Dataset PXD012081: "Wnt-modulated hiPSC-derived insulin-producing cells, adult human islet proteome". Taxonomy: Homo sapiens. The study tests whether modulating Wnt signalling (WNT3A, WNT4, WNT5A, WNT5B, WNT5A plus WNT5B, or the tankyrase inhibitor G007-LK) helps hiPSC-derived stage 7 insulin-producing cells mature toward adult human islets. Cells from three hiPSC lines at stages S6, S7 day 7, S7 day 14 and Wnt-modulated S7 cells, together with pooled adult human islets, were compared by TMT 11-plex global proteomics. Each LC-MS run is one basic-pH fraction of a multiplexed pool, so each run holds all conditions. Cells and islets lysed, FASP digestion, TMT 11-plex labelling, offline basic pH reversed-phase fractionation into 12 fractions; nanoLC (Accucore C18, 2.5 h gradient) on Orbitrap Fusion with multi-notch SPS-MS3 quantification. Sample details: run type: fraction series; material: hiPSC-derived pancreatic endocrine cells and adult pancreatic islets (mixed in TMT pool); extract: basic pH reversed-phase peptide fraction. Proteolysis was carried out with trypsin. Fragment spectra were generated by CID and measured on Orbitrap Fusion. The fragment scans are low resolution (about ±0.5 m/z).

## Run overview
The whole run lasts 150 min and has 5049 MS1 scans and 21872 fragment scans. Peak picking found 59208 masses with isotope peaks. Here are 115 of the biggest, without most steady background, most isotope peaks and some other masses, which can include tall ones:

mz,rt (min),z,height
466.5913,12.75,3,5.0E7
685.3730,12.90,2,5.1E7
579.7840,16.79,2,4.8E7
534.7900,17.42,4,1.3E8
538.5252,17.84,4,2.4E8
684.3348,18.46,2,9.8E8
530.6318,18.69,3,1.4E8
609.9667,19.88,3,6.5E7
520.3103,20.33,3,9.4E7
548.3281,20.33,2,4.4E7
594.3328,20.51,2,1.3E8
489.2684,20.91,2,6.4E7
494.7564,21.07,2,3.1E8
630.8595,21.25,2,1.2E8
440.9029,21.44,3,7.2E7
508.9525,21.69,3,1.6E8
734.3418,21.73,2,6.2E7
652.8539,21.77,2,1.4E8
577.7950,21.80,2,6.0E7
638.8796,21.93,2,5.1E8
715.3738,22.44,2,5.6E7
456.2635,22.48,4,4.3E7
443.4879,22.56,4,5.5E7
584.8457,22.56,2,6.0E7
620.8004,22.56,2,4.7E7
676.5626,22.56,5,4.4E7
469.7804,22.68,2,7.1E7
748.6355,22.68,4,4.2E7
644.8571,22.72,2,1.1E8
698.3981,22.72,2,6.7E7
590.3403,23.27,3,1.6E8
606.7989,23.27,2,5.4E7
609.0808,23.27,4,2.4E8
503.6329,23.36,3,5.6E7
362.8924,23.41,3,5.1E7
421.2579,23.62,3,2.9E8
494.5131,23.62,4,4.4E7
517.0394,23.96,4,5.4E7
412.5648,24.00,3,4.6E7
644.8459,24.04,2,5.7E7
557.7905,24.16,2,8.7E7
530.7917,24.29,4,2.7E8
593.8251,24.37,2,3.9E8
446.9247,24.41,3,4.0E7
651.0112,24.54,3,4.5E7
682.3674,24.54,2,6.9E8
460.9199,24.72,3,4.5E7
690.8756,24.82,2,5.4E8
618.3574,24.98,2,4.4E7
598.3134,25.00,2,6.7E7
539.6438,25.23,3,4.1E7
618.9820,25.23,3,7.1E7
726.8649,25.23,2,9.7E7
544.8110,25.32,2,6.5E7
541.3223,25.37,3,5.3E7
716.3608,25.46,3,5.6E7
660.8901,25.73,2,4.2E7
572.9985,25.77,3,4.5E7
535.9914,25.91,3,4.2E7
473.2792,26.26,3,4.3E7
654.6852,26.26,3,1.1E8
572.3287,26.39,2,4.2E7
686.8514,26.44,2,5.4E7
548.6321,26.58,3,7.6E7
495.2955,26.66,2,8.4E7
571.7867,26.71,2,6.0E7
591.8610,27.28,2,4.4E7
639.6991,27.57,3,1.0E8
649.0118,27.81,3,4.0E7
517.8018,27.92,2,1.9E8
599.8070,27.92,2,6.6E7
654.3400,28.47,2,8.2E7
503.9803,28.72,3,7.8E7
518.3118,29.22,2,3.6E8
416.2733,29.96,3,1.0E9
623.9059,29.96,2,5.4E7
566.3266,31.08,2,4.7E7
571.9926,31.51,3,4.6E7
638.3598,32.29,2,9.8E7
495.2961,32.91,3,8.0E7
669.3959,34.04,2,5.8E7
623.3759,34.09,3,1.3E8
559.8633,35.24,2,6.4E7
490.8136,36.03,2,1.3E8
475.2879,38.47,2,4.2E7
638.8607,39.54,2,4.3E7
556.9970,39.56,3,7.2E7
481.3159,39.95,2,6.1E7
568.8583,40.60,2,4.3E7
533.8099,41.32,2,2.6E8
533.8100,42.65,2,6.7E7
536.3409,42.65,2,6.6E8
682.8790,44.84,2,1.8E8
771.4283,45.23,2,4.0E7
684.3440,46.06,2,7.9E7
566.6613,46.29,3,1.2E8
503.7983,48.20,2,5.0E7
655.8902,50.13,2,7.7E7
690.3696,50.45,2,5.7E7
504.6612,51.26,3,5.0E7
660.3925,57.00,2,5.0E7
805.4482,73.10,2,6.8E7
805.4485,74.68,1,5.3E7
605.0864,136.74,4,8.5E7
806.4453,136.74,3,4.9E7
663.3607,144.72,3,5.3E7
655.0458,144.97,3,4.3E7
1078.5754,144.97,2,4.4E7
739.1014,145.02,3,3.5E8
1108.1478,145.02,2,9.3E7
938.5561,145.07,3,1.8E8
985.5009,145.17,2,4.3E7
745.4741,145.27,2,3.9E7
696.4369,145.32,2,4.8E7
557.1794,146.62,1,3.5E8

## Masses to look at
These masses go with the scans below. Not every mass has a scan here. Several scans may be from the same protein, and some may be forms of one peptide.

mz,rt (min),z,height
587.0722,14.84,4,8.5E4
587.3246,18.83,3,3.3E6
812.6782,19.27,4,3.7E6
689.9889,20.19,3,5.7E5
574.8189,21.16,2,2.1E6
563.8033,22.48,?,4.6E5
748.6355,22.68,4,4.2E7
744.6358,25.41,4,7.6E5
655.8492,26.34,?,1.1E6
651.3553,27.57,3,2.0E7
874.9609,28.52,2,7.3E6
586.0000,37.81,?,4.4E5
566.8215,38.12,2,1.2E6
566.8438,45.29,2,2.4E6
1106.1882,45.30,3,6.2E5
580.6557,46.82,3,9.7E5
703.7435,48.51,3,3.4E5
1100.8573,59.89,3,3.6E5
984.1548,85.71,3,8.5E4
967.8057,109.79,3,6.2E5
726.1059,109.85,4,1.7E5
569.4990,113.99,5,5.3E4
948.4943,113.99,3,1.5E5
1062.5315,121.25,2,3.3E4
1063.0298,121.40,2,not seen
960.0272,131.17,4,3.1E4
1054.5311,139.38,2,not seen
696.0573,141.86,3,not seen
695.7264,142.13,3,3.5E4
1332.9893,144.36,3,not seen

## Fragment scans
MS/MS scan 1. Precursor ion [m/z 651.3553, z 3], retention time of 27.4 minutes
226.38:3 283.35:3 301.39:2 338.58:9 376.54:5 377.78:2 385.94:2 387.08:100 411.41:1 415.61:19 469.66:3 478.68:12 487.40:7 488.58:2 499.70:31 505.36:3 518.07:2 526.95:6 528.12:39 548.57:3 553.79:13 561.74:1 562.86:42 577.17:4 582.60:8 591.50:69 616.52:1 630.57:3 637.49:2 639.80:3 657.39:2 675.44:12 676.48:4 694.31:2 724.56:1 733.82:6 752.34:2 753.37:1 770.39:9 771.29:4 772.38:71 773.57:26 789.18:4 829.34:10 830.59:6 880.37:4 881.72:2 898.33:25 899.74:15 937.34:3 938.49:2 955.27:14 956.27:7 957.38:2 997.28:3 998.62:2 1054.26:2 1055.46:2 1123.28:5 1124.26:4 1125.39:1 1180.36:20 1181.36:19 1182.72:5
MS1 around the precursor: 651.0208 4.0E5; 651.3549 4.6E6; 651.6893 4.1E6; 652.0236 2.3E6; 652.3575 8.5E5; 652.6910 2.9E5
Explained peaks: 505.36: y2 +EK[+229.1629]; 675.44: y4 +P[+15.9949]G; 338.58: y4(2+); 772.38: y5 +P; 387.08: y5(2+); 829.34: y6 +G; 415.61: y6(2+); 997.28: y8 +PA; 499.70: y8(2+); 528.12: y9(2+) +G; 1182.72: y10 +Q; 770.39: b6; 898.33: b7 +Q; 955.27: b8 +G; 478.68: b8(2+); 526.95: b9(2+) +P; 1180.36: b11 +AG; 752.34: b6-H2O; 880.37: b7-H2O; 937.34: b8-H2O; 553.79: b10-H2O(2+) or b10-NH3(2+); 676.48: y4 M+1; 753.37: b6-H2O M+1; 771.29: b6 M+1; 773.57: y5 M+1; 938.49: b8-H2O M+1; 956.27: b8 M+1
Peptide: [+229.1629]-AGEP[+15.9949]GLQGPAGPP[+15.9949]GEK[+229.1629], probability 70%

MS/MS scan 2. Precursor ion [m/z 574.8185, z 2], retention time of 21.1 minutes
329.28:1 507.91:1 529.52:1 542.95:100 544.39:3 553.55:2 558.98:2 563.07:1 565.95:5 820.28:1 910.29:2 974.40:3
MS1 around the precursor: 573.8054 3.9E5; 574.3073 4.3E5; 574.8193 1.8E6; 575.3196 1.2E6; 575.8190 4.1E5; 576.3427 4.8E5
Explained peaks: 974.40: b7; 565.95: precursor-H2O(2+)
Peptide: [+229.1629]-VAAM[+15.9949]LQDR, probability 80%

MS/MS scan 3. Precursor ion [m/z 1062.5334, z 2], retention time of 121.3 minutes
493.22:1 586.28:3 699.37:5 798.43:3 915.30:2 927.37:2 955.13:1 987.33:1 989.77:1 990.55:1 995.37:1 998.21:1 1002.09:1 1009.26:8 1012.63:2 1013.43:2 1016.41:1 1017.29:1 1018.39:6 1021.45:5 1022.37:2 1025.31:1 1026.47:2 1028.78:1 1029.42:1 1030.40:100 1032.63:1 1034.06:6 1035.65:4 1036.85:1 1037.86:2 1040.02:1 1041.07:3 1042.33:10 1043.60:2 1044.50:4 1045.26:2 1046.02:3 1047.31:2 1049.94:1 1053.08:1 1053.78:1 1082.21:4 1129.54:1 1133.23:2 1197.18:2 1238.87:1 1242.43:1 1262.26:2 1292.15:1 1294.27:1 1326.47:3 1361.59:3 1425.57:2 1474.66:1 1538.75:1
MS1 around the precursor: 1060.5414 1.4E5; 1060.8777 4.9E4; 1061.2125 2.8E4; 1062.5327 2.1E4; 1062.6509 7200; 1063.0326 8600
Explained peaks: 1326.47: y11; 1425.57: y12 +V; 586.28: b3 +[+229.1629]-ENL; 699.37: b4 +L; 798.43: b5 +V; 927.37: b6 +E; 1042.33: b7 +D; 1129.54: b8 +S; 1361.59: a10
Peptide: [+229.1629]-ENLLVEDSLM[+15.9949]IEC[+57.0215]SAR, probability 90%

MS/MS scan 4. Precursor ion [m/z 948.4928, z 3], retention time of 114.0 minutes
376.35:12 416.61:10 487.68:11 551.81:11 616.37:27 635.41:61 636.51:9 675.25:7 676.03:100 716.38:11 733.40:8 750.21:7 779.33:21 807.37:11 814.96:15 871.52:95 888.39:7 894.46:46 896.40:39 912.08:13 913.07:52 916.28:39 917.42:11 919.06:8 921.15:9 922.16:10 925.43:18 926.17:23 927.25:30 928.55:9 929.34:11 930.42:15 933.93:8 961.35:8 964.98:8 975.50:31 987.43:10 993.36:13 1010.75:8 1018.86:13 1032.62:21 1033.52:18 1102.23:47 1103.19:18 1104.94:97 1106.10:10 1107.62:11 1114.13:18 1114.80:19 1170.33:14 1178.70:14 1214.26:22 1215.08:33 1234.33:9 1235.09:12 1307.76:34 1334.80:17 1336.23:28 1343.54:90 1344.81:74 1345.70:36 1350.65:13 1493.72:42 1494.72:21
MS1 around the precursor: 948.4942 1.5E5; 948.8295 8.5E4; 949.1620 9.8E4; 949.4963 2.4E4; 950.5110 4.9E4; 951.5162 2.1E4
Explained peaks: 376.35: y1 +K[+229.1629]; 635.41: y3 +MQ; 750.21: y4 +D; 807.37: y5 +G; 894.46: y6 +S; 676.03: y8(2+) +K[+229.1629]V; 814.96: y10(2+) +YD; 871.52: y11(2+) +I; 929.34: y12(2+) +D; 964.98: y13(2+) +A; 1114.80: y15(2+) +YH; 1215.08: y17(2+) +AE; 616.37: b3 +[+229.1629]-WAE; 779.33: b4 +Y; 987.43: b6 +HA; 551.81: b7(2+) +D; 1493.72: b10 +IYD; 926.17: b11(2+) +K[+229.1629]; 975.50: b12(2+) +V; 1104.94: b15(2+) +SGD; 1235.09: b17(2+) +MQ; 1010.75: b13-NH3(2+); 888.39: a5; 733.40: y9(2+) or y4-NH3; 1350.65: y8 or a9; 636.51: y3 M+1; 1494.72: b10 M+1
Peptide: [+229.1629]-WAEYHADIYDK[+229.1629]VSGDMQK[+229.1629], probability 99%

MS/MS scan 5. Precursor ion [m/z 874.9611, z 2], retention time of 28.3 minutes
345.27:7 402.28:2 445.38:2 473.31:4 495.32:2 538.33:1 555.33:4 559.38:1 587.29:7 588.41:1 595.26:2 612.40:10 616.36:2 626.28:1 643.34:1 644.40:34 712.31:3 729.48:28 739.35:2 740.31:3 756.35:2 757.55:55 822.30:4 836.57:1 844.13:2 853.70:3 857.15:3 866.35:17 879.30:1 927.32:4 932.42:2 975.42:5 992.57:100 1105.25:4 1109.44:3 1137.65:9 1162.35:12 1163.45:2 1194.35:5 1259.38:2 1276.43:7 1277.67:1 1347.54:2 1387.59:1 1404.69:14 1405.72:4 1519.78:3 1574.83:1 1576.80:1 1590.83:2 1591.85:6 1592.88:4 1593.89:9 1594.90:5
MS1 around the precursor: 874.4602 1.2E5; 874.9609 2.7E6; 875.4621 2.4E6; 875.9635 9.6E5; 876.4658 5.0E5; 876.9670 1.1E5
Explained peaks: 555.33: y5; 612.40: y6 +G; 822.30: y8 +PI; 992.57: y10 +P[+15.9949]G; 1162.35: y12 +GI; 1404.69: y15 +GAN; 345.27: b1 +[+229.1629]-D; 402.28: b2 +G; 473.31: b3 +A; 587.29: b4 +N; 644.40: b5 +G; 757.55: b6 +I; 927.32: b8 +P[+15.9949]G; 1137.65: b10 +PI; 1574.83: b15; 595.26: y6-NH3; 975.42: y10-NH3; 739.35: b6-H2O; 740.31: b6-NH3; 445.38: a3; 729.48: a6; 588.41: b4 M+1; 1163.45: y12 M+1; 1405.72: y15 M+1
Peptide: [+229.1629]-DGANGIP[+15.9949]GPIGP[+15.9949]P[+15.9949]GPR, probability 45% / [+229.1629]-DGANGIP[+15.9949]GPIGPP[+15.9949]GP[+15.9949]R, probability 25%
Positional isomers that this scan does not fully resolve.

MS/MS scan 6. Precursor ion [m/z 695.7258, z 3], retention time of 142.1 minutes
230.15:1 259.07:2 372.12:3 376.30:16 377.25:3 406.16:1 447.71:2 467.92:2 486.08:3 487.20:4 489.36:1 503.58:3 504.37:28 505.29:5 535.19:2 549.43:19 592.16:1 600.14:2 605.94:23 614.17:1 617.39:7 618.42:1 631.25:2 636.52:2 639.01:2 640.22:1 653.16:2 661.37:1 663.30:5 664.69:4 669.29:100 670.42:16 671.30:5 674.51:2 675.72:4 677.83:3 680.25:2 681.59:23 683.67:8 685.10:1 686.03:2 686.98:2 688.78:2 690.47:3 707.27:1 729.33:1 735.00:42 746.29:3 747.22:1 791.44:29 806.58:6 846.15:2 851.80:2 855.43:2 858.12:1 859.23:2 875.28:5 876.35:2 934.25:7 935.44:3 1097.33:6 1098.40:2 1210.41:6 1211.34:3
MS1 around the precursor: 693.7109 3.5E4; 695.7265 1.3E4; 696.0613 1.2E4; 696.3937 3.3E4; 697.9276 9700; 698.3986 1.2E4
Explained peaks: 376.30: y1 +K[+229.1629]; 504.37: y2 +Q; 617.39: y3 +L; 746.29: y4 +E; 875.28: y5 +E; 934.25: b6; 1097.33: b7 +Y; 549.43: b7(2+); 1210.41: b8 +I; 605.94: b8(2+); 735.00: b10(2+) +EE; 791.44: b11(2+) +L; 855.43: b12(2+) +Q; 487.20: y2-NH3; 681.59: y9-NH3(2+); 377.25: y1 M+1; 505.29: y2 M+1; 618.42: y3 M+1; 747.22: y4 M+1; 876.35: y5 M+1; 935.44: b6 M+1; 1098.40: b7 M+1; 1211.34: b8 M+1
Peptide: [+229.1629]-YLNSVQYIEELQK[+229.1629], probability 99%

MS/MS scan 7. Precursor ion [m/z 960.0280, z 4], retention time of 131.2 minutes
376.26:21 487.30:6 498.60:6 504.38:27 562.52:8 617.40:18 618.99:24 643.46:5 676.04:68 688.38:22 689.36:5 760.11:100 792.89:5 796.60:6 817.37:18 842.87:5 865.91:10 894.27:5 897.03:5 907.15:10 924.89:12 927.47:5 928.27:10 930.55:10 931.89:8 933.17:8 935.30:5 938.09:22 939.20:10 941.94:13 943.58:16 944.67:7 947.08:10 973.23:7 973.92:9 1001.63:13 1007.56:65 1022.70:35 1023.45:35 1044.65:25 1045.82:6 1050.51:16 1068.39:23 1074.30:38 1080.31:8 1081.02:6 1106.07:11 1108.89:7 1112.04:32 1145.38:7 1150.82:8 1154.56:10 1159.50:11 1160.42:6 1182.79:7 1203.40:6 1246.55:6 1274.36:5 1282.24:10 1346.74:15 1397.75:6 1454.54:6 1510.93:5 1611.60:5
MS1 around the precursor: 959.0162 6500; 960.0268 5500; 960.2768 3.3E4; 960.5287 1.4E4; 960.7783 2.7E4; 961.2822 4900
Explained peaks: 376.26: y1 +K[+229.1629]; 504.38: y2 +Q; 617.40: y3 +L; 688.38: y4 +A; 817.37: y5 +E; 930.55: y6 +L; 1044.65: y7 +N; 897.03: y15(2+); 1112.04: y20(2+); 562.52: b6(2+); 618.99: b7(2+) +L; 676.04: b8(2+) +N; 760.11: b10(2+) +PA; 865.91: b12(2+) +PD; 1023.45: b16(2+); 1159.50: b19(2+) +N[+0.9840]GT; 1203.40: b20(2+) +S; 1246.55: b21(2+) +S; 1282.24: b22(2+) +A; 1346.74: b23(2+) +E; 1454.54: b25(2+) +TN; 1510.93: b26(2+) +L; 487.30: y2-NH3; 938.09: b14(2+) or y16-NH3(2+); 689.36: y4 M+1; 1045.82: y7 M+1
Peptide: [+229.1629]-K[+229.1629]PTPIQLNPAPDGSAVN[+0.9840]GTSSAETNLEALQK[+229.1629], probability 75%

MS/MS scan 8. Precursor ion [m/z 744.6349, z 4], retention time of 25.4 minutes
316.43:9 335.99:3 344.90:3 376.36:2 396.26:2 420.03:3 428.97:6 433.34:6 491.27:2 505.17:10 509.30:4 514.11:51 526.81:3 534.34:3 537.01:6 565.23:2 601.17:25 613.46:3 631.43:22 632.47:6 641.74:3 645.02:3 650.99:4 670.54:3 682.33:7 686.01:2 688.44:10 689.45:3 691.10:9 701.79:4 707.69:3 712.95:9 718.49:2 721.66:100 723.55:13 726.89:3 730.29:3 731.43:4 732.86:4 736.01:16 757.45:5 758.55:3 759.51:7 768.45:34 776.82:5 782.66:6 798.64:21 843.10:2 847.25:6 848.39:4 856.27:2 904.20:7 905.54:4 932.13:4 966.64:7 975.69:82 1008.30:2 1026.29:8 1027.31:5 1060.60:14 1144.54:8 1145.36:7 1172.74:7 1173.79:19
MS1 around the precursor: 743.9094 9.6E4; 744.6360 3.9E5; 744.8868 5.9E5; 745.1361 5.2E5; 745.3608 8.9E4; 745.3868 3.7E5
Explained peaks: 376.36: y1 +K[+229.1629]; 433.34: y2 +G; 534.34: y3 +T; 631.43: y4 +P; 316.43: y4(2+); 688.44: y5 +G; 759.51: y6 +A; 514.11: y9(2+) +P[+15.9949]GP; 691.10: y13(2+); 601.17: b11(2+); 721.66: b14(2+) +P[+15.9949]GA; 798.64: b16(2+) +PG; 932.13: b19(2+) +PP[+15.9949]G; 975.69: b20(2+) +S; 1060.60: b22(2+) +P[+15.9949]G; 1144.54: b24(2+) +PA; 613.46: y4-H2O; 632.47: y4 M+1; 689.45: y5 M+1
Peptide: [+229.1629]-GDRGETGAVGAP[+15.9949]GAPGPP[+15.9949]GSP[+15.9949]GPAGPTGK[+229.1629], probability 60% / [+229.1629]-GDRGETGAVGAPGAP[+15.9949]GPP[+15.9949]GSP[+15.9949]GPAGPTGK[+229.1629], probability 5%
Positional isomers that this scan does not fully resolve.

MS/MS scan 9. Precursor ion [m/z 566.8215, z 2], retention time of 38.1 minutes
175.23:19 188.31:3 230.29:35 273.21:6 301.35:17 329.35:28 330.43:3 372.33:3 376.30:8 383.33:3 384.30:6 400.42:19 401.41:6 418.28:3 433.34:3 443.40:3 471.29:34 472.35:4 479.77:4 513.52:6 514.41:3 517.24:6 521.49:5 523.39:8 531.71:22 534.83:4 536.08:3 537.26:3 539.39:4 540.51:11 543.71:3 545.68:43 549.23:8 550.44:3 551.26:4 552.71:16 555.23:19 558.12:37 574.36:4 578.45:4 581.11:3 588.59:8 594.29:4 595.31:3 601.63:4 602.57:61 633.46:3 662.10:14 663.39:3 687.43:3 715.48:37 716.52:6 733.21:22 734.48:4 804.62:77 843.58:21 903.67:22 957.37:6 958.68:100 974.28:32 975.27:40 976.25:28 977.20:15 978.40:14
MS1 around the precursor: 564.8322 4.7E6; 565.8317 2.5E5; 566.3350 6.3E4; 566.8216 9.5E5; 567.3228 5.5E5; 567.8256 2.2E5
Explained peaks: 175.23: y1 +R; 418.28: y3 +QD; 733.21: y6 +AML; 804.62: y7 +A; 329.35: b1 +[+229.1629]-V; 400.42: b2 +A; 471.29: b3 +A; 602.57: b4 +M; 715.48: b5 +L; 843.58: b6 +Q; 958.68: b7 +D; 273.21: y2-NH3; 513.52: y4-H2O; 301.35: a1; 372.33: a2; 443.40: a3; 558.12: precursor-H2O(2+); 472.35: b3 M+1
Peptide: [+229.1629]-VAAMLQDR, probability 99%

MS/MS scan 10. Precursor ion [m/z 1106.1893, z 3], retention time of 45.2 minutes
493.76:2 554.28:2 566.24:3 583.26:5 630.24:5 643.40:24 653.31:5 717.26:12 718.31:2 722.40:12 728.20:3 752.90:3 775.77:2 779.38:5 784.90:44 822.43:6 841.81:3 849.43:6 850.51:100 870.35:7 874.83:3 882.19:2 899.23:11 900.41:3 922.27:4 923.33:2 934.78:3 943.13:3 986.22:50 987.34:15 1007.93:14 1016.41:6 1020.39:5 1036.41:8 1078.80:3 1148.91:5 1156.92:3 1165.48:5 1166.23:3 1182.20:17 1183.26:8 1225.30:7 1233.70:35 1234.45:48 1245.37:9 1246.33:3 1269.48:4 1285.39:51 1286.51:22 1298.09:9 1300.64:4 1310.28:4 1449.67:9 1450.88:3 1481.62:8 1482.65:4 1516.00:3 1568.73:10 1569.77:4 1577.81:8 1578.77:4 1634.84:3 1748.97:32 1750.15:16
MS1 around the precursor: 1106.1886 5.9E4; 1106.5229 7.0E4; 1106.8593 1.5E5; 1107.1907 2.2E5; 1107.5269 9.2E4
Explained peaks: 630.24: y6; 717.26: y7 +S; 986.22: y10 +P[+15.9949]GV; 493.76: y10(2+); 1285.39: y13 +P[+15.9949]GE; 643.40: y13(2+); 1568.73: y16 +PGE; 784.90: y16(2+); 841.81: y17(2+) +N; 870.35: y18(2+) +G; 1007.93: y20(2+) +FQ; 1036.41: y21(2+) +G; 1148.91: y23(2+) +PQ; 1234.45: y25(2+) +P[+15.9949]G; 1269.48: y26(2+) +A; 1298.09: y27(2+) +G; 1516.00: y32(2+); 554.28: b4; 722.40: b6 +PA; 779.38: b7 +G; 850.51: b8 +A; 1020.39: b10 +P[+15.9949]G; 1245.37: b12 +PQ; 1449.67: b14 +GF; 1577.81: b15 +Q; 1634.84: b16 +G; 1748.97: b17 +N; 874.83: b17(2+); 1016.41: b20(2+) +PGE; 1166.23: b23(2+) +P[+15.9949]GE; 1300.64: b26(2+) +P[+15.9949]GV; 943.13: b19-H2O(2+); 822.43: a8; 718.31: y7 M+1; 987.34: y10 M+1; 1246.33: b12 M+1; 1286.51: y13 M+1; 1569.77: y16 M+1; 1578.77: b15 M+1; 1750.15: b17 M+1
Peptide: [+229.1629]-GPP[+15.9949]GPAGAP[+15.9949]GPQGFQGNPGEP[+15.9949]GEP[+15.9949]GVSGPM[+15.9949]GPR, probability 65%

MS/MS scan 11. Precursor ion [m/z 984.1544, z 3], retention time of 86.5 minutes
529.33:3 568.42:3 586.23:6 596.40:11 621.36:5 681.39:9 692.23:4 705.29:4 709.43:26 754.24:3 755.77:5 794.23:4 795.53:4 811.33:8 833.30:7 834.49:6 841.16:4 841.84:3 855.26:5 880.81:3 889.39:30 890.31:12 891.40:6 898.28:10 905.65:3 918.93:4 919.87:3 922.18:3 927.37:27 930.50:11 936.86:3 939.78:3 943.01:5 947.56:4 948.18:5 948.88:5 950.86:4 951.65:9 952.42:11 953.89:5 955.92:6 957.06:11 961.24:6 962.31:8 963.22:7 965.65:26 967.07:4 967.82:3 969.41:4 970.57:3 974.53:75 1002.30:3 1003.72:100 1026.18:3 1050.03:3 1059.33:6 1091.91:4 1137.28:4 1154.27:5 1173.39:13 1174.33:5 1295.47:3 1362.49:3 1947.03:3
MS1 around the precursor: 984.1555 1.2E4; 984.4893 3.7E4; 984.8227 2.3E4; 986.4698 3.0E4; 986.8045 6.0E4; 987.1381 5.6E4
Explained peaks: 529.33: y5; 586.23: y6 +G; 754.24: y8 +PA; 811.33: y9 +G; 898.28: y10 +S; 969.41: y11 +A; 1154.27: y13 +QG; 755.77: y17(2+); 889.39: y20(2+) +PP[+15.9949]G; 974.53: y22(2+) +P[+15.9949]G; 1059.33: y24(2+) +GL; 705.29: b5; 833.30: b6 +Q; 1003.72: b8 +GL; 1173.39: b10 +P[+15.9949]G; 794.23: y9-NH3; 952.42: y11-NH3; 953.89: b18-H2O(2+); 965.65: y22-H2O(2+) or y22-NH3(2+); 1174.33: b10 M+1
Peptide: [+229.1629]-GFTGLQGLP[+15.9949]GPP[+15.9949]GPSGDQGASGPAGP[+15.9949]SGPR, probability 35% / [+229.1629]-GFTGLQGLP[+15.9949]GPP[+15.9949]GPSGDQGASGPAGPSGP[+15.9949]R, probability 35%
Positional isomers that this scan does not fully resolve.

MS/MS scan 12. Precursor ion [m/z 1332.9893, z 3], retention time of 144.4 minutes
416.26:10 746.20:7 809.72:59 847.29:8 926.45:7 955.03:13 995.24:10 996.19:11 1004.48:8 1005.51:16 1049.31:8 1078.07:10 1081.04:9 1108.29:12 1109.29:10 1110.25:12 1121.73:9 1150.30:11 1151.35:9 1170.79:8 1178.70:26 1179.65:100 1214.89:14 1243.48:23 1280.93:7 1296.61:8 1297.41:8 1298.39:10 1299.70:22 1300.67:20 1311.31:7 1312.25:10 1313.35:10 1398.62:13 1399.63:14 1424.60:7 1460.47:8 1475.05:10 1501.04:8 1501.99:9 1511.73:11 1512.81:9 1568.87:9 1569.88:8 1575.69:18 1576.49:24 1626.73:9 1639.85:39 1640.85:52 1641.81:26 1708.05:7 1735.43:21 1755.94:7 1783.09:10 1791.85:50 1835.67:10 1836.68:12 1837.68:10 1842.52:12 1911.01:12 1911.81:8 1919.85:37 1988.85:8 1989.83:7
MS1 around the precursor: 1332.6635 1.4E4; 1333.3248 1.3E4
Explained peaks: 1049.31: y10; 1150.30: y11 +T; 1297.41: y12 +F; 1398.62: y13 +T; 1511.73: y14 +L; 1568.87: y15 +G; 1639.85: y16 +A; 1988.85: y19 +FSD; 995.24: y19(2+); 1575.69: y29(2+); 416.26: b2 +[+229.1629]-AD; 746.20: b5 +IGC[+57.0215]; 847.29: b6 +T; 809.72: b12(2+); 955.03: b15(2+) +YAG; 1004.48: b16(2+) +V; 1078.07: b17(2+) +F; 1121.73: b18(2+) +S; 1214.89: b20(2+) +DA; 1243.48: b21(2+) +G; 1299.70: b22(2+) +L; 1151.35: y11 M+1; 1399.63: y13 M+1; 1512.81: y14 M+1; 1569.88: y15 M+1; 1989.83: y19 M+1
Peptide: [+229.1629]-ADIGC[+57.0215]TPGSGK[+229.1629]DYAGVFSDAGLTFTSSSGQQTAQR as its M+1 isotope, probability 95%

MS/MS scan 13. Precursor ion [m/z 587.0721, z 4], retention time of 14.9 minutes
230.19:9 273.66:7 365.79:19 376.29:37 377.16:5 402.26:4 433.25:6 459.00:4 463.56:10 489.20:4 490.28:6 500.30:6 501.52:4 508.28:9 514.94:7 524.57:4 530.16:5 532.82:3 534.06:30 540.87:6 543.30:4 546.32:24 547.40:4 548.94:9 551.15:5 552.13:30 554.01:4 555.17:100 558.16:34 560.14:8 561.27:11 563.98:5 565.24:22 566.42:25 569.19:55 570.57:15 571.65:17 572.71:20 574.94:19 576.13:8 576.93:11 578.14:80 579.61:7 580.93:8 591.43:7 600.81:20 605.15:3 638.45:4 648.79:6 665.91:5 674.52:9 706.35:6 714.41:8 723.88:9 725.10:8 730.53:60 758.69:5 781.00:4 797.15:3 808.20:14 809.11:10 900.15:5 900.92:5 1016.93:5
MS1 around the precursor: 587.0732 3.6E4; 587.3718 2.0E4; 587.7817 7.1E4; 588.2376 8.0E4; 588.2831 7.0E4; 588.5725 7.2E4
Explained peaks: 376.29: y1 +K[+229.1629]; 433.25: y2 +G; 546.32: y3 +P[+15.9949]; 674.52: y5 +GA; 665.91: y9(2+); 730.53: y10(2+) +E; 578.14: y13(3+) +DVG; 402.26: b2 +[+229.1629]-GD; 365.79: b5(2+) +RGD; 508.28: b8(2+) +VGE; 600.81: b14(3+); 558.16: b12(3+) or b3; 377.16: y1 M+1; 547.40: y3 M+1
Peptide: [+229.1629]-GDRGDVGEK[+229.1629]GP[+15.9949]EGAP[+15.9949]GK[+229.1629], probability 70%

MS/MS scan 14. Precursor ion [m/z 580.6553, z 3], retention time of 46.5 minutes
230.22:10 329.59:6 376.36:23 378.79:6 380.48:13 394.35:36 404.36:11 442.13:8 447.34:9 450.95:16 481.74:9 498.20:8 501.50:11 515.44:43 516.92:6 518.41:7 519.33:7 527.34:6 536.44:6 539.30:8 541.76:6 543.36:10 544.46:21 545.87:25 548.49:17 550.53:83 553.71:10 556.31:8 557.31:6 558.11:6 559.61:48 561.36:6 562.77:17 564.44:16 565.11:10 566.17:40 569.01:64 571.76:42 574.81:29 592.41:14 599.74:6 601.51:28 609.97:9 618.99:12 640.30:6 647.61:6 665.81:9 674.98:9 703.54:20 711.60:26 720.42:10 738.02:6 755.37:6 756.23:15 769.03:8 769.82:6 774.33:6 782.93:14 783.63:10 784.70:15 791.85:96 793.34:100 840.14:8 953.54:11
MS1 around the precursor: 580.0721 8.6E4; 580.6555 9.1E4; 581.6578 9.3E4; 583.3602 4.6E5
Explained peaks: 539.30: y4; 640.30: y5 +T; 953.54: y8 +LEA; 720.42: y10(2+) +K[+229.1629]E; 394.35: b3(2+) +[+229.1629]-AK[+229.1629]E; 450.95: b4(2+) +L; 515.44: b5(2+) +E; 601.51: b7(2+) +AT; 674.98: b8(2+) +F; 703.54: b9(2+) +G; 783.63: b10(2+) +C[+57.0215]; 592.41: b7-H2O(2+); 574.81: precursor-H2O(3+)
Peptide: [+229.1629]-AK[+229.1629]ELEATFGC[+57.0215]R, probability 99%

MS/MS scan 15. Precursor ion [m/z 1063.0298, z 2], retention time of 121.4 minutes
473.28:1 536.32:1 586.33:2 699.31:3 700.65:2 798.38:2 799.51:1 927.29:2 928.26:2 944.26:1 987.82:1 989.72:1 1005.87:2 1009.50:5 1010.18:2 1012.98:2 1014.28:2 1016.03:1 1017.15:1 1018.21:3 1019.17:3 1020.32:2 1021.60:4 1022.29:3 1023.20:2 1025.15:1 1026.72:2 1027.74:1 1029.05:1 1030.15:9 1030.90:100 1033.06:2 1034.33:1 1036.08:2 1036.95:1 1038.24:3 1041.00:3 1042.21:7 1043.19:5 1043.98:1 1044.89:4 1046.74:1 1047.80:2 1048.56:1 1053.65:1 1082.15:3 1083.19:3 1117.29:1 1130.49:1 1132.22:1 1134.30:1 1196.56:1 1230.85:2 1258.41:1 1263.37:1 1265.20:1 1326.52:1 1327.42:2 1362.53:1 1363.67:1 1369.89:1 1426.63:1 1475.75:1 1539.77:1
Explained peaks: 1082.15: y9; 699.31: b4; 1042.21: b7 +VED; 1014.28: a7; 1043.19: b7 M+1; 1083.19: y9 M+1
Peptide: [+229.1629]-ENLLVEDSLM[+15.9949]IEC[+57.0215]SAR as its M+1 isotope, probability 35%

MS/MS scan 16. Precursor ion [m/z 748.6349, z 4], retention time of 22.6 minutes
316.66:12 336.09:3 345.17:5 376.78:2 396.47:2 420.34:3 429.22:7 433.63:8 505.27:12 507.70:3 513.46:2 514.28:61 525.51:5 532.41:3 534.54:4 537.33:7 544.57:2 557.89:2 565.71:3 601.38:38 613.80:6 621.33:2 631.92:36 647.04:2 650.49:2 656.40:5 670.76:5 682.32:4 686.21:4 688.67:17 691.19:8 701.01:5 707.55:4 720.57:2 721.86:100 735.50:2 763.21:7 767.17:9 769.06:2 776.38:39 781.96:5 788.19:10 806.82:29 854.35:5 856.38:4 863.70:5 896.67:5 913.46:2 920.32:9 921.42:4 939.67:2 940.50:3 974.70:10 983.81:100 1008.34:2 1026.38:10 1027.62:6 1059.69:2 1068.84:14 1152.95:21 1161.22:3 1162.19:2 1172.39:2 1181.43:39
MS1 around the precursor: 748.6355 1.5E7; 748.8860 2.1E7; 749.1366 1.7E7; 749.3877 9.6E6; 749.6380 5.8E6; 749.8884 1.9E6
Explained peaks: 433.63: y2 +GK[+229.1629]; 534.54: y3 +T; 316.66: y4(2+) +P; 688.67: y5 +G; 514.28: y9(2+); 691.19: y13(2+); 776.38: y15(2+) +P[+15.9949]G; 721.86: b14(2+); 806.82: b16(2+) +P[+15.9949]G; 983.81: b20(2+); 1068.84: b22(2+) +P[+15.9949]G; 1152.95: b24(2+) +PA; 1181.43: b25(2+) +G; 767.17: y15-H2O(2+); 974.70: b20-H2O(2+)
Peptide: [+229.1629]-GDRGETGAVGAP[+15.9949]GAP[+15.9949]GPP[+15.9949]GSP[+15.9949]GPAGPTGK[+229.1629], probability 55%

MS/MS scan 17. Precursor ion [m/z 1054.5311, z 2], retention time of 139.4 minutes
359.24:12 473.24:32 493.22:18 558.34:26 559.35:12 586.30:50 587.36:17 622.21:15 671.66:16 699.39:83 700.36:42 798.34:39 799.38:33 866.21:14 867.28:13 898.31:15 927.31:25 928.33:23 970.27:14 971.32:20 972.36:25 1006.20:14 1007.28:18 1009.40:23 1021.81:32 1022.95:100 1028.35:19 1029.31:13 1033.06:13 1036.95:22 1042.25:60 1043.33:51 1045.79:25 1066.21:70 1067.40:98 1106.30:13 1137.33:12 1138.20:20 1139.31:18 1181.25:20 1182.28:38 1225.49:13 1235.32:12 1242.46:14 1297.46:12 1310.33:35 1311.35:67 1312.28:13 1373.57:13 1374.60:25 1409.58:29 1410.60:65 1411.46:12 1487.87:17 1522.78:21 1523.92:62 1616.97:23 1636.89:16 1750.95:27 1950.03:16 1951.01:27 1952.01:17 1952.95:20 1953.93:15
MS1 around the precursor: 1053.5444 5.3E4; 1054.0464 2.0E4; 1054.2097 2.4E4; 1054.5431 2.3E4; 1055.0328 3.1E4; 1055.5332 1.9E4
Relative to scan 3, the neutral mass is about 16.00 Da lighter. The peaks in common include scan 3's b3, b4, b5, b6 and b7. Moved by the same mass: that scan's y11 to 1310.33, y12 to 1409.58.
Explained peaks: 493.22: y4; 622.21: y5 +E; 866.21: y7 +MI; 1066.21: y9 +SL; 1181.25: y10 +D; 1310.33: y11 +E; 1409.58: y12 +V; 1522.78: y13 +L; 359.24: b1 +[+229.1629]-E; 473.24: b2 +N; 586.30: b3 +L; 699.39: b4 +L; 798.34: b5 +V; 927.31: b6 +E; 1042.25: b7 +D; 1242.46: b9 +SL; 1373.57: b10 +M; 1225.49: b9-NH3; 558.34: a3; 587.36: b3 M+1; 700.36: b4 M+1
Peptide: [+229.1629]-ENLLVEDSLMIEC[+57.0215]SAR, probability 99%

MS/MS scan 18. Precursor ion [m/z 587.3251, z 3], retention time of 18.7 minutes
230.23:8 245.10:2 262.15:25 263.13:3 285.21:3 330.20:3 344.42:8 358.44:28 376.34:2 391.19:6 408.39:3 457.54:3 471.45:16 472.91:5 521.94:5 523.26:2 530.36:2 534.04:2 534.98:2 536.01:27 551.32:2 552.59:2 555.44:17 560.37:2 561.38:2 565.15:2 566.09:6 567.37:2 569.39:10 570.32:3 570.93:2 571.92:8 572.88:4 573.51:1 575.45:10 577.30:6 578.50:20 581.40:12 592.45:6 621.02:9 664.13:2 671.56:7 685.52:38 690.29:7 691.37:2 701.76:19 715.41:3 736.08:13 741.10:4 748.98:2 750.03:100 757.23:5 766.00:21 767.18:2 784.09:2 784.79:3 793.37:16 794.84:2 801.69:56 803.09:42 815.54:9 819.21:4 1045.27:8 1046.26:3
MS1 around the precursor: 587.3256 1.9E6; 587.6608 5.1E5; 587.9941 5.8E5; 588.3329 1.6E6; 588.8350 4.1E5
Explained peaks: 262.15: y2 +SR; 391.19: y3 +E; 577.30: y5 +GE; 690.29: y6 +I; 701.76: y10(2+); 715.41: b2 +[+229.1629]-QK[+229.1629]; 471.45: b4(2+) +PE; 536.01: b5(2+) +E; 592.45: b6(2+) +I; 621.02: b7(2+) +G; 685.52: b8(2+) +E; 750.03: b9(2+) +E; 793.37: b10(2+) +S; 245.10: y2-NH3; 330.20: a1; 358.44: b2(2+) or b1; 581.40: precursor-H2O(3+); 691.37: y6 M+1
Peptide: [+229.1629]-QK[+229.1629]PEEIGEESR, probability 99%

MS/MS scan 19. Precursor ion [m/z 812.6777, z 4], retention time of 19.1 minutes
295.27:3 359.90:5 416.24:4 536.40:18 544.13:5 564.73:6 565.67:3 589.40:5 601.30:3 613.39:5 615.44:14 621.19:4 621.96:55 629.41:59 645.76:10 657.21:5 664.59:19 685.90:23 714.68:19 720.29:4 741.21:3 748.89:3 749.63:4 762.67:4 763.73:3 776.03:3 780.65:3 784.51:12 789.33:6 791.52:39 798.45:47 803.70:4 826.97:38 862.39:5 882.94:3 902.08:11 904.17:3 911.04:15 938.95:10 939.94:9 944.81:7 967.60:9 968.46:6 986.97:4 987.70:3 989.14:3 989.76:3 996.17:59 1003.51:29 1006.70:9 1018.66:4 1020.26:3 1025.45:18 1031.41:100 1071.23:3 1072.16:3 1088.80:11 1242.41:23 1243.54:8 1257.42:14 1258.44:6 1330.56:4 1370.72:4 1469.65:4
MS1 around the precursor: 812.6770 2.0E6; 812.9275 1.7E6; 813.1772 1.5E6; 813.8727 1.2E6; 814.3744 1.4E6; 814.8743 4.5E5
Explained peaks: 589.40: y3 +GK[+229.1629]R; 904.17: y6 +GEE; 1242.41: y10; 621.96: y10(2+); 657.21: y11(2+) +A; 749.63: y13(2+) +QG; 862.39: y16(2+) +AGP; 911.04: y17(2+) +P; 996.17: y19(2+) +P[+15.9949]G; 664.59: y19(3+); 944.81: y25(3+); 416.24: b2 +[+229.1629]-GE; 544.13: b3 +Q; 601.30: b4 +G; 536.40: b6(2+) +P[+15.9949]K[+229.1629]; 564.73: b7(2+) +G; 1257.42: b8 +E; 629.41: b8(2+); 714.68: b10(2+) +P[+15.9949]G; 762.67: b11(2+) +P; 967.60: b16(2+); 1003.51: b17(2+) +A; 1025.45: b26(3+); 685.90: b9(2+) or y12(2+); 798.45: y14(2+) or b12(2+); 826.97: y15(2+) or b13(2+); 902.08: y24(3+) or y17-H2O(2+); 1088.80: y21(2+) or b19(2+); 1243.54: y10 M+1; 1258.44: b8 M+1
Peptide: [+229.1629]-GEQGP[+15.9949]K[+229.1629]GEP[+15.9949]GPAGPQGAP[+15.9949]GPAGEEGK[+229.1629]R, probability 60% / [+229.1629]-GEQGP[+15.9949]K[+229.1629]GEP[+15.9949]GPAGPQGAPGP[+15.9949]AGEEGK[+229.1629]R, probability 5%
Positional isomers that this scan does not fully resolve.

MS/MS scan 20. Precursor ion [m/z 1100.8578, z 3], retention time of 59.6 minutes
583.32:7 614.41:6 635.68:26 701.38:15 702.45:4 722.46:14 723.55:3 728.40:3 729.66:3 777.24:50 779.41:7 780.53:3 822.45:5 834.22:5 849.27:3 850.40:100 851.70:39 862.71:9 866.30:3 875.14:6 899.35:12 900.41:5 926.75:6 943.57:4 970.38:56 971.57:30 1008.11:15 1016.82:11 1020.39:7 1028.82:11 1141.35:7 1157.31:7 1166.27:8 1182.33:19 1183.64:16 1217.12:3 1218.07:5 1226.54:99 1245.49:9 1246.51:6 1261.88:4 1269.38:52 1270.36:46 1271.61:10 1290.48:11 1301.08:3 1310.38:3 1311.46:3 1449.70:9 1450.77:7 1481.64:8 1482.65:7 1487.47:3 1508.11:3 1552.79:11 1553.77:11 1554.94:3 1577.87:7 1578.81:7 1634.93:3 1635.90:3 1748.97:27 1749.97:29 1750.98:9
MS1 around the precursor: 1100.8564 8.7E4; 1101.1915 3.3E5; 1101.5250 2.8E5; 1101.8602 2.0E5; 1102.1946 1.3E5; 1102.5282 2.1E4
Explained peaks: 614.41: y6; 701.38: y7 +S; 970.38: y10 +P[+15.9949]GV; 1269.38: y13 +P[+15.9949]GE; 635.68: y13(2+); 728.40: y15(2+) +GE; 1552.79: y16 +P; 777.24: y16(2+); 834.22: y17(2+) +N; 862.71: y18(2+) +G; 926.75: y19(2+) +Q; 1028.82: y21(2+) +GF; 1141.35: y23(2+) +PQ; 1226.54: y25(2+) +P[+15.9949]G; 1261.88: y26(2+) +A; 1290.48: y27(2+) +G; 722.46: b6; 779.41: b7 +G; 850.40: b8 +A; 1245.49: b12; 1449.70: b14 +GF; 1577.87: b15 +Q; 1634.93: b16 +G; 1748.97: b17 +N; 875.14: b17(2+); 1016.82: b20(2+) +PGE; 1166.27: b23(2+) +P[+15.9949]GE; 1217.12: y25-H2O(2+); 1157.31: b23-H2O(2+); 702.45: y7 M+1; 723.55: b6 M+1; 780.53: b7 M+1; 971.57: y10 M+1; 1246.51: b12 M+1; 1270.36: y13 M+1; 1450.77: b14 M+1; 1553.77: y16 M+1; 1578.81: b15 M+1; 1635.90: b16 M+1; 1749.97: b17 M+1
Peptide: [+229.1629]-GPP[+15.9949]GPAGAP[+15.9949]GPQGFQGNPGEP[+15.9949]GEP[+15.9949]GVSGPMGPR, probability 65%

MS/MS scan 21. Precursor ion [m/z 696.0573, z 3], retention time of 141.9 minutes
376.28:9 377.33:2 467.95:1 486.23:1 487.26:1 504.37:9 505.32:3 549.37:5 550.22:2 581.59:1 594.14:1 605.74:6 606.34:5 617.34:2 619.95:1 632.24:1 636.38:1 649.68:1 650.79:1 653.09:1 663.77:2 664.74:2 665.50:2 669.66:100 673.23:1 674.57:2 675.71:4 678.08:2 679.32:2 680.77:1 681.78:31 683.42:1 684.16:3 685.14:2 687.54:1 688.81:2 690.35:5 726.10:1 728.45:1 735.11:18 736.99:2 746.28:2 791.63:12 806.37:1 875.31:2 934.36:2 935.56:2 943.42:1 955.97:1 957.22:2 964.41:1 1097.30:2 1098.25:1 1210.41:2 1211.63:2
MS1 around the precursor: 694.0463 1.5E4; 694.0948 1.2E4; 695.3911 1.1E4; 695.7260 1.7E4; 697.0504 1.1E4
Explained peaks: 376.28: y1 +K[+229.1629]; 504.37: y2 +Q; 617.34: y3 +L; 875.31: y5 +EE; 934.36: b6; 549.37: b7(2+) +Y; 1210.41: b8 +I; 605.74: b8(2+); 735.11: b10(2+) +EE; 791.63: b11(2+) +L; 377.33: y1 M+1; 505.32: y2 M+1
Peptide: [+229.1629]-YLNSVQYIEELQK[+229.1629] as its M+1 isotope, probability 55% / [+229.1629]-YLNSVQ[+0.9840]YIEELQK[+229.1629], probability 30%
The extra dalton could be deamidation or an isotope peak.

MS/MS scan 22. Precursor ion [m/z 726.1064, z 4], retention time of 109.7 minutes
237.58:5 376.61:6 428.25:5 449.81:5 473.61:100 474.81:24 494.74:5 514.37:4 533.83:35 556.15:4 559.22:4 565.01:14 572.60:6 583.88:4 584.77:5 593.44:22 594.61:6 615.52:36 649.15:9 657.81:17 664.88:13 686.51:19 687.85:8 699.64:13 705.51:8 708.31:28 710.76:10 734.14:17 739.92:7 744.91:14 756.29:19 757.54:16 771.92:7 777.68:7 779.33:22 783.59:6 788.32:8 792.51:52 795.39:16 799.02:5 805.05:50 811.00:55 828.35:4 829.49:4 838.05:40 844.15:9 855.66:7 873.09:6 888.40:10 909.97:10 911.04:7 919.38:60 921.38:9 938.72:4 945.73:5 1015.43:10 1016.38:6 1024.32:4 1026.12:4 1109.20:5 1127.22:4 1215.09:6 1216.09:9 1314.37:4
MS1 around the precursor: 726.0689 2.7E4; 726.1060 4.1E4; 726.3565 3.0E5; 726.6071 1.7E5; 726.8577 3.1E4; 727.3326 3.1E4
Explained peaks: 473.61: y2 +PK[+229.1629]; 572.60: y3 +V; 686.51: y4 +N; 757.54: y5 +A; 795.39: y12(2+); 888.40: y14(2+) +GE; 938.72: y15(2+) +T; 919.38: b13(2+); 1215.09: b19(2+); 909.97: b13-H2O(2+); 1015.43: b15-H2O(2+)
Peptide: [+229.1629]-VFC[+57.0215]NM[+15.9949]ETGETC[+57.0215]VYPNPANVPK[+229.1629], probability 85%

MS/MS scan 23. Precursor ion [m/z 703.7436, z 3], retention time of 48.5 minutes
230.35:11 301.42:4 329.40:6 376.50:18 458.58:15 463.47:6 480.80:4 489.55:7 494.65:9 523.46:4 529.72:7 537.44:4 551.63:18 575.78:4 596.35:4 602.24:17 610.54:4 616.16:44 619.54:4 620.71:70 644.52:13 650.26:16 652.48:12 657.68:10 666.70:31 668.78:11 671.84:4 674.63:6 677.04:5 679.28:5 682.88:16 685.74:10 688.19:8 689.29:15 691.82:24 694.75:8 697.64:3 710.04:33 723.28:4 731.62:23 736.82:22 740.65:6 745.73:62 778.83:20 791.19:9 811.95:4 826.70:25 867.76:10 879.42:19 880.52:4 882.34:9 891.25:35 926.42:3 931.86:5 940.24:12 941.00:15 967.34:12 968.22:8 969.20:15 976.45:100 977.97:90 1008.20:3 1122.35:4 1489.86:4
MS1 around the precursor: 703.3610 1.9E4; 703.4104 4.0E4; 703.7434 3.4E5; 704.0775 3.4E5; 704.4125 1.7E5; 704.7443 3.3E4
Explained peaks: 376.50: y1 +K[+229.1629]; 523.46: y2 +F; 620.71: y3 +P; 691.82: y4 +A; 778.83: y5 +S; 740.65: y9(2+); 791.19: y10(2+) +T; 826.70: y11(2+) +A; 891.25: y12(2+) +E; 329.40: b1 +[+229.1629]-V; 458.58: b2 +E; 529.72: b3 +A; 616.16: b7(2+); 666.70: b8(2+) +T; 710.04: b9(2+) +S; 745.73: b10(2+) +A; 867.76: b12(2+) +PF; 674.63: y4-NH3; 731.62: y9-H2O(2+); 882.34: y12-H2O(2+); 657.68: b8-H2O(2+); 736.82: b10-H2O(2+); 301.42: a1; 551.63: b6(2+) or y11(3+)
Peptide: [+229.1629]-VEATK[+229.1629]NETSAPFK[+229.1629], probability 99%

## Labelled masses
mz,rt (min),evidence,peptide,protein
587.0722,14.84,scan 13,[+229.1629]-GDRGDVGEK[+229.1629]GP[+15.9949]EGAP[+15.9949]GK[+229.1629] (uncertain),"COL2A1, if the peptide is right"
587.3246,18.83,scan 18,[+229.1629]-QK[+229.1629]PEEIGEESR,GOLGB1
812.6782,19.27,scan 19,[+229.1629]-GEQGP[+15.9949]K[+229.1629]GEP[+15.9949]GPAGPQGAP[+15.9949]GPAGEEGK[+229.1629]R (uncertain),"COL2A1, if the peptide is right"
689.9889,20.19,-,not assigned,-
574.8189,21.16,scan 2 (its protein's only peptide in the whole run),[+229.1629]-VAAM[+15.9949]LQDR (uncertain),"HSD17B2, if the peptide is right (rests on one peptide)"
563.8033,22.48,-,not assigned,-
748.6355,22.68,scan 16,[+229.1629]-GDRGETGAVGAP[+15.9949]GAP[+15.9949]GPP[+15.9949]GSP[+15.9949]GPAGPTGK[+229.1629] (uncertain),"COL2A1, if the peptide is right"
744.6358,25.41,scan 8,[+229.1629]-GDRGETGAVGAP[+15.9949]GAPGPP[+15.9949]GSP[+15.9949]GPAGPTGK[+229.1629] (uncertain),"COL2A1, if the peptide is right"
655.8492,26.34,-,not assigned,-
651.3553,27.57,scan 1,[+229.1629]-AGEP[+15.9949]GLQGPAGPP[+15.9949]GEK[+229.1629] (uncertain),"COL2A1, if the peptide is right"
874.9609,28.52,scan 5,[+229.1629]-DGANGIP[+15.9949]GPIGP[+15.9949]P[+15.9949]GPR (only a guess),"COL2A1, if the peptide is right"
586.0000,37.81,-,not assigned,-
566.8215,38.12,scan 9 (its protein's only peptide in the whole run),[+229.1629]-VAAMLQDR,HSD17B2 (rests on one peptide)
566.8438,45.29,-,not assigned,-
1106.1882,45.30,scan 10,[+229.1629]-GPP[+15.9949]GPAGAP[+15.9949]GPQGFQGNPGEP[+15.9949]GEP[+15.9949]GVSGPM[+15.9949]GPR (uncertain),"COL2A1, if the peptide is right"
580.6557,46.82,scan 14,[+229.1629]-AK[+229.1629]ELEATFGC[+57.0215]R,NLRP2 (or a close relative)
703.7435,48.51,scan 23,[+229.1629]-VEATK[+229.1629]NETSAPFK[+229.1629],EPRS1
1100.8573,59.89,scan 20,[+229.1629]-GPP[+15.9949]GPAGAP[+15.9949]GPQGFQGNPGEP[+15.9949]GEP[+15.9949]GVSGPMGPR (uncertain),"COL2A1, if the peptide is right"
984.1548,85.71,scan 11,[+229.1629]-GFTGLQGLP[+15.9949]GPP[+15.9949]GPSGDQGASGPAGP[+15.9949]SGPR (only a guess),"COL2A1, if the peptide is right"
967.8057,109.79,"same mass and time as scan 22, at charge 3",[+229.1629]-VFC[+57.0215]NM[+15.9949]ETGETC[+57.0215]VYPNPANVPK[+229.1629],COL2A1
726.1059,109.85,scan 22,[+229.1629]-VFC[+57.0215]NM[+15.9949]ETGETC[+57.0215]VYPNPANVPK[+229.1629],COL2A1
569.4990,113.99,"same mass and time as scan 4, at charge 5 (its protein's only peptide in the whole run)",[+229.1629]-WAEYHADIYDK[+229.1629]VSGDMQK[+229.1629],PHPT1 (rests on one peptide)
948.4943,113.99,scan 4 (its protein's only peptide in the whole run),[+229.1629]-WAEYHADIYDK[+229.1629]VSGDMQK[+229.1629],PHPT1 (rests on one peptide)
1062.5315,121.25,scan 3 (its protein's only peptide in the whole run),[+229.1629]-ENLLVEDSLM[+15.9949]IEC[+57.0215]SAR,HSPA14 (rests on one peptide)
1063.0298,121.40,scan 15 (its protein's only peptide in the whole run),[+229.1629]-ENLLVEDSLM[+15.9949]IEC[+57.0215]SAR as its M+1 isotope (only a guess),"HSPA14, if the peptide is right (rests on one peptide)"
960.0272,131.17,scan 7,[+229.1629]-K[+229.1629]PTPIQLNPAPDGSAVN[+0.9840]GTSSAETNLEALQK[+229.1629] (uncertain),"MAP2K1, if the peptide is right"
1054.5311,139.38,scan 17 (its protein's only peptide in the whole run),[+229.1629]-ENLLVEDSLMIEC[+57.0215]SAR,HSPA14 (rests on one peptide)
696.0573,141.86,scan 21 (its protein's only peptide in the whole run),[+229.1629]-YLNSVQYIEELQK[+229.1629] as its M+1 isotope (uncertain),"RALGPS2, if the peptide is right (rests on one peptide)"
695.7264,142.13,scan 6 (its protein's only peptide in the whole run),[+229.1629]-YLNSVQYIEELQK[+229.1629],RALGPS2 (rests on one peptide)
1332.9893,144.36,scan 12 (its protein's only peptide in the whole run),[+229.1629]-ADIGC[+57.0215]TPGSGK[+229.1629]DYAGVFSDAGLTFTSSSGQQTAQR as its M+1 isotope,C3 (rests on one peptide)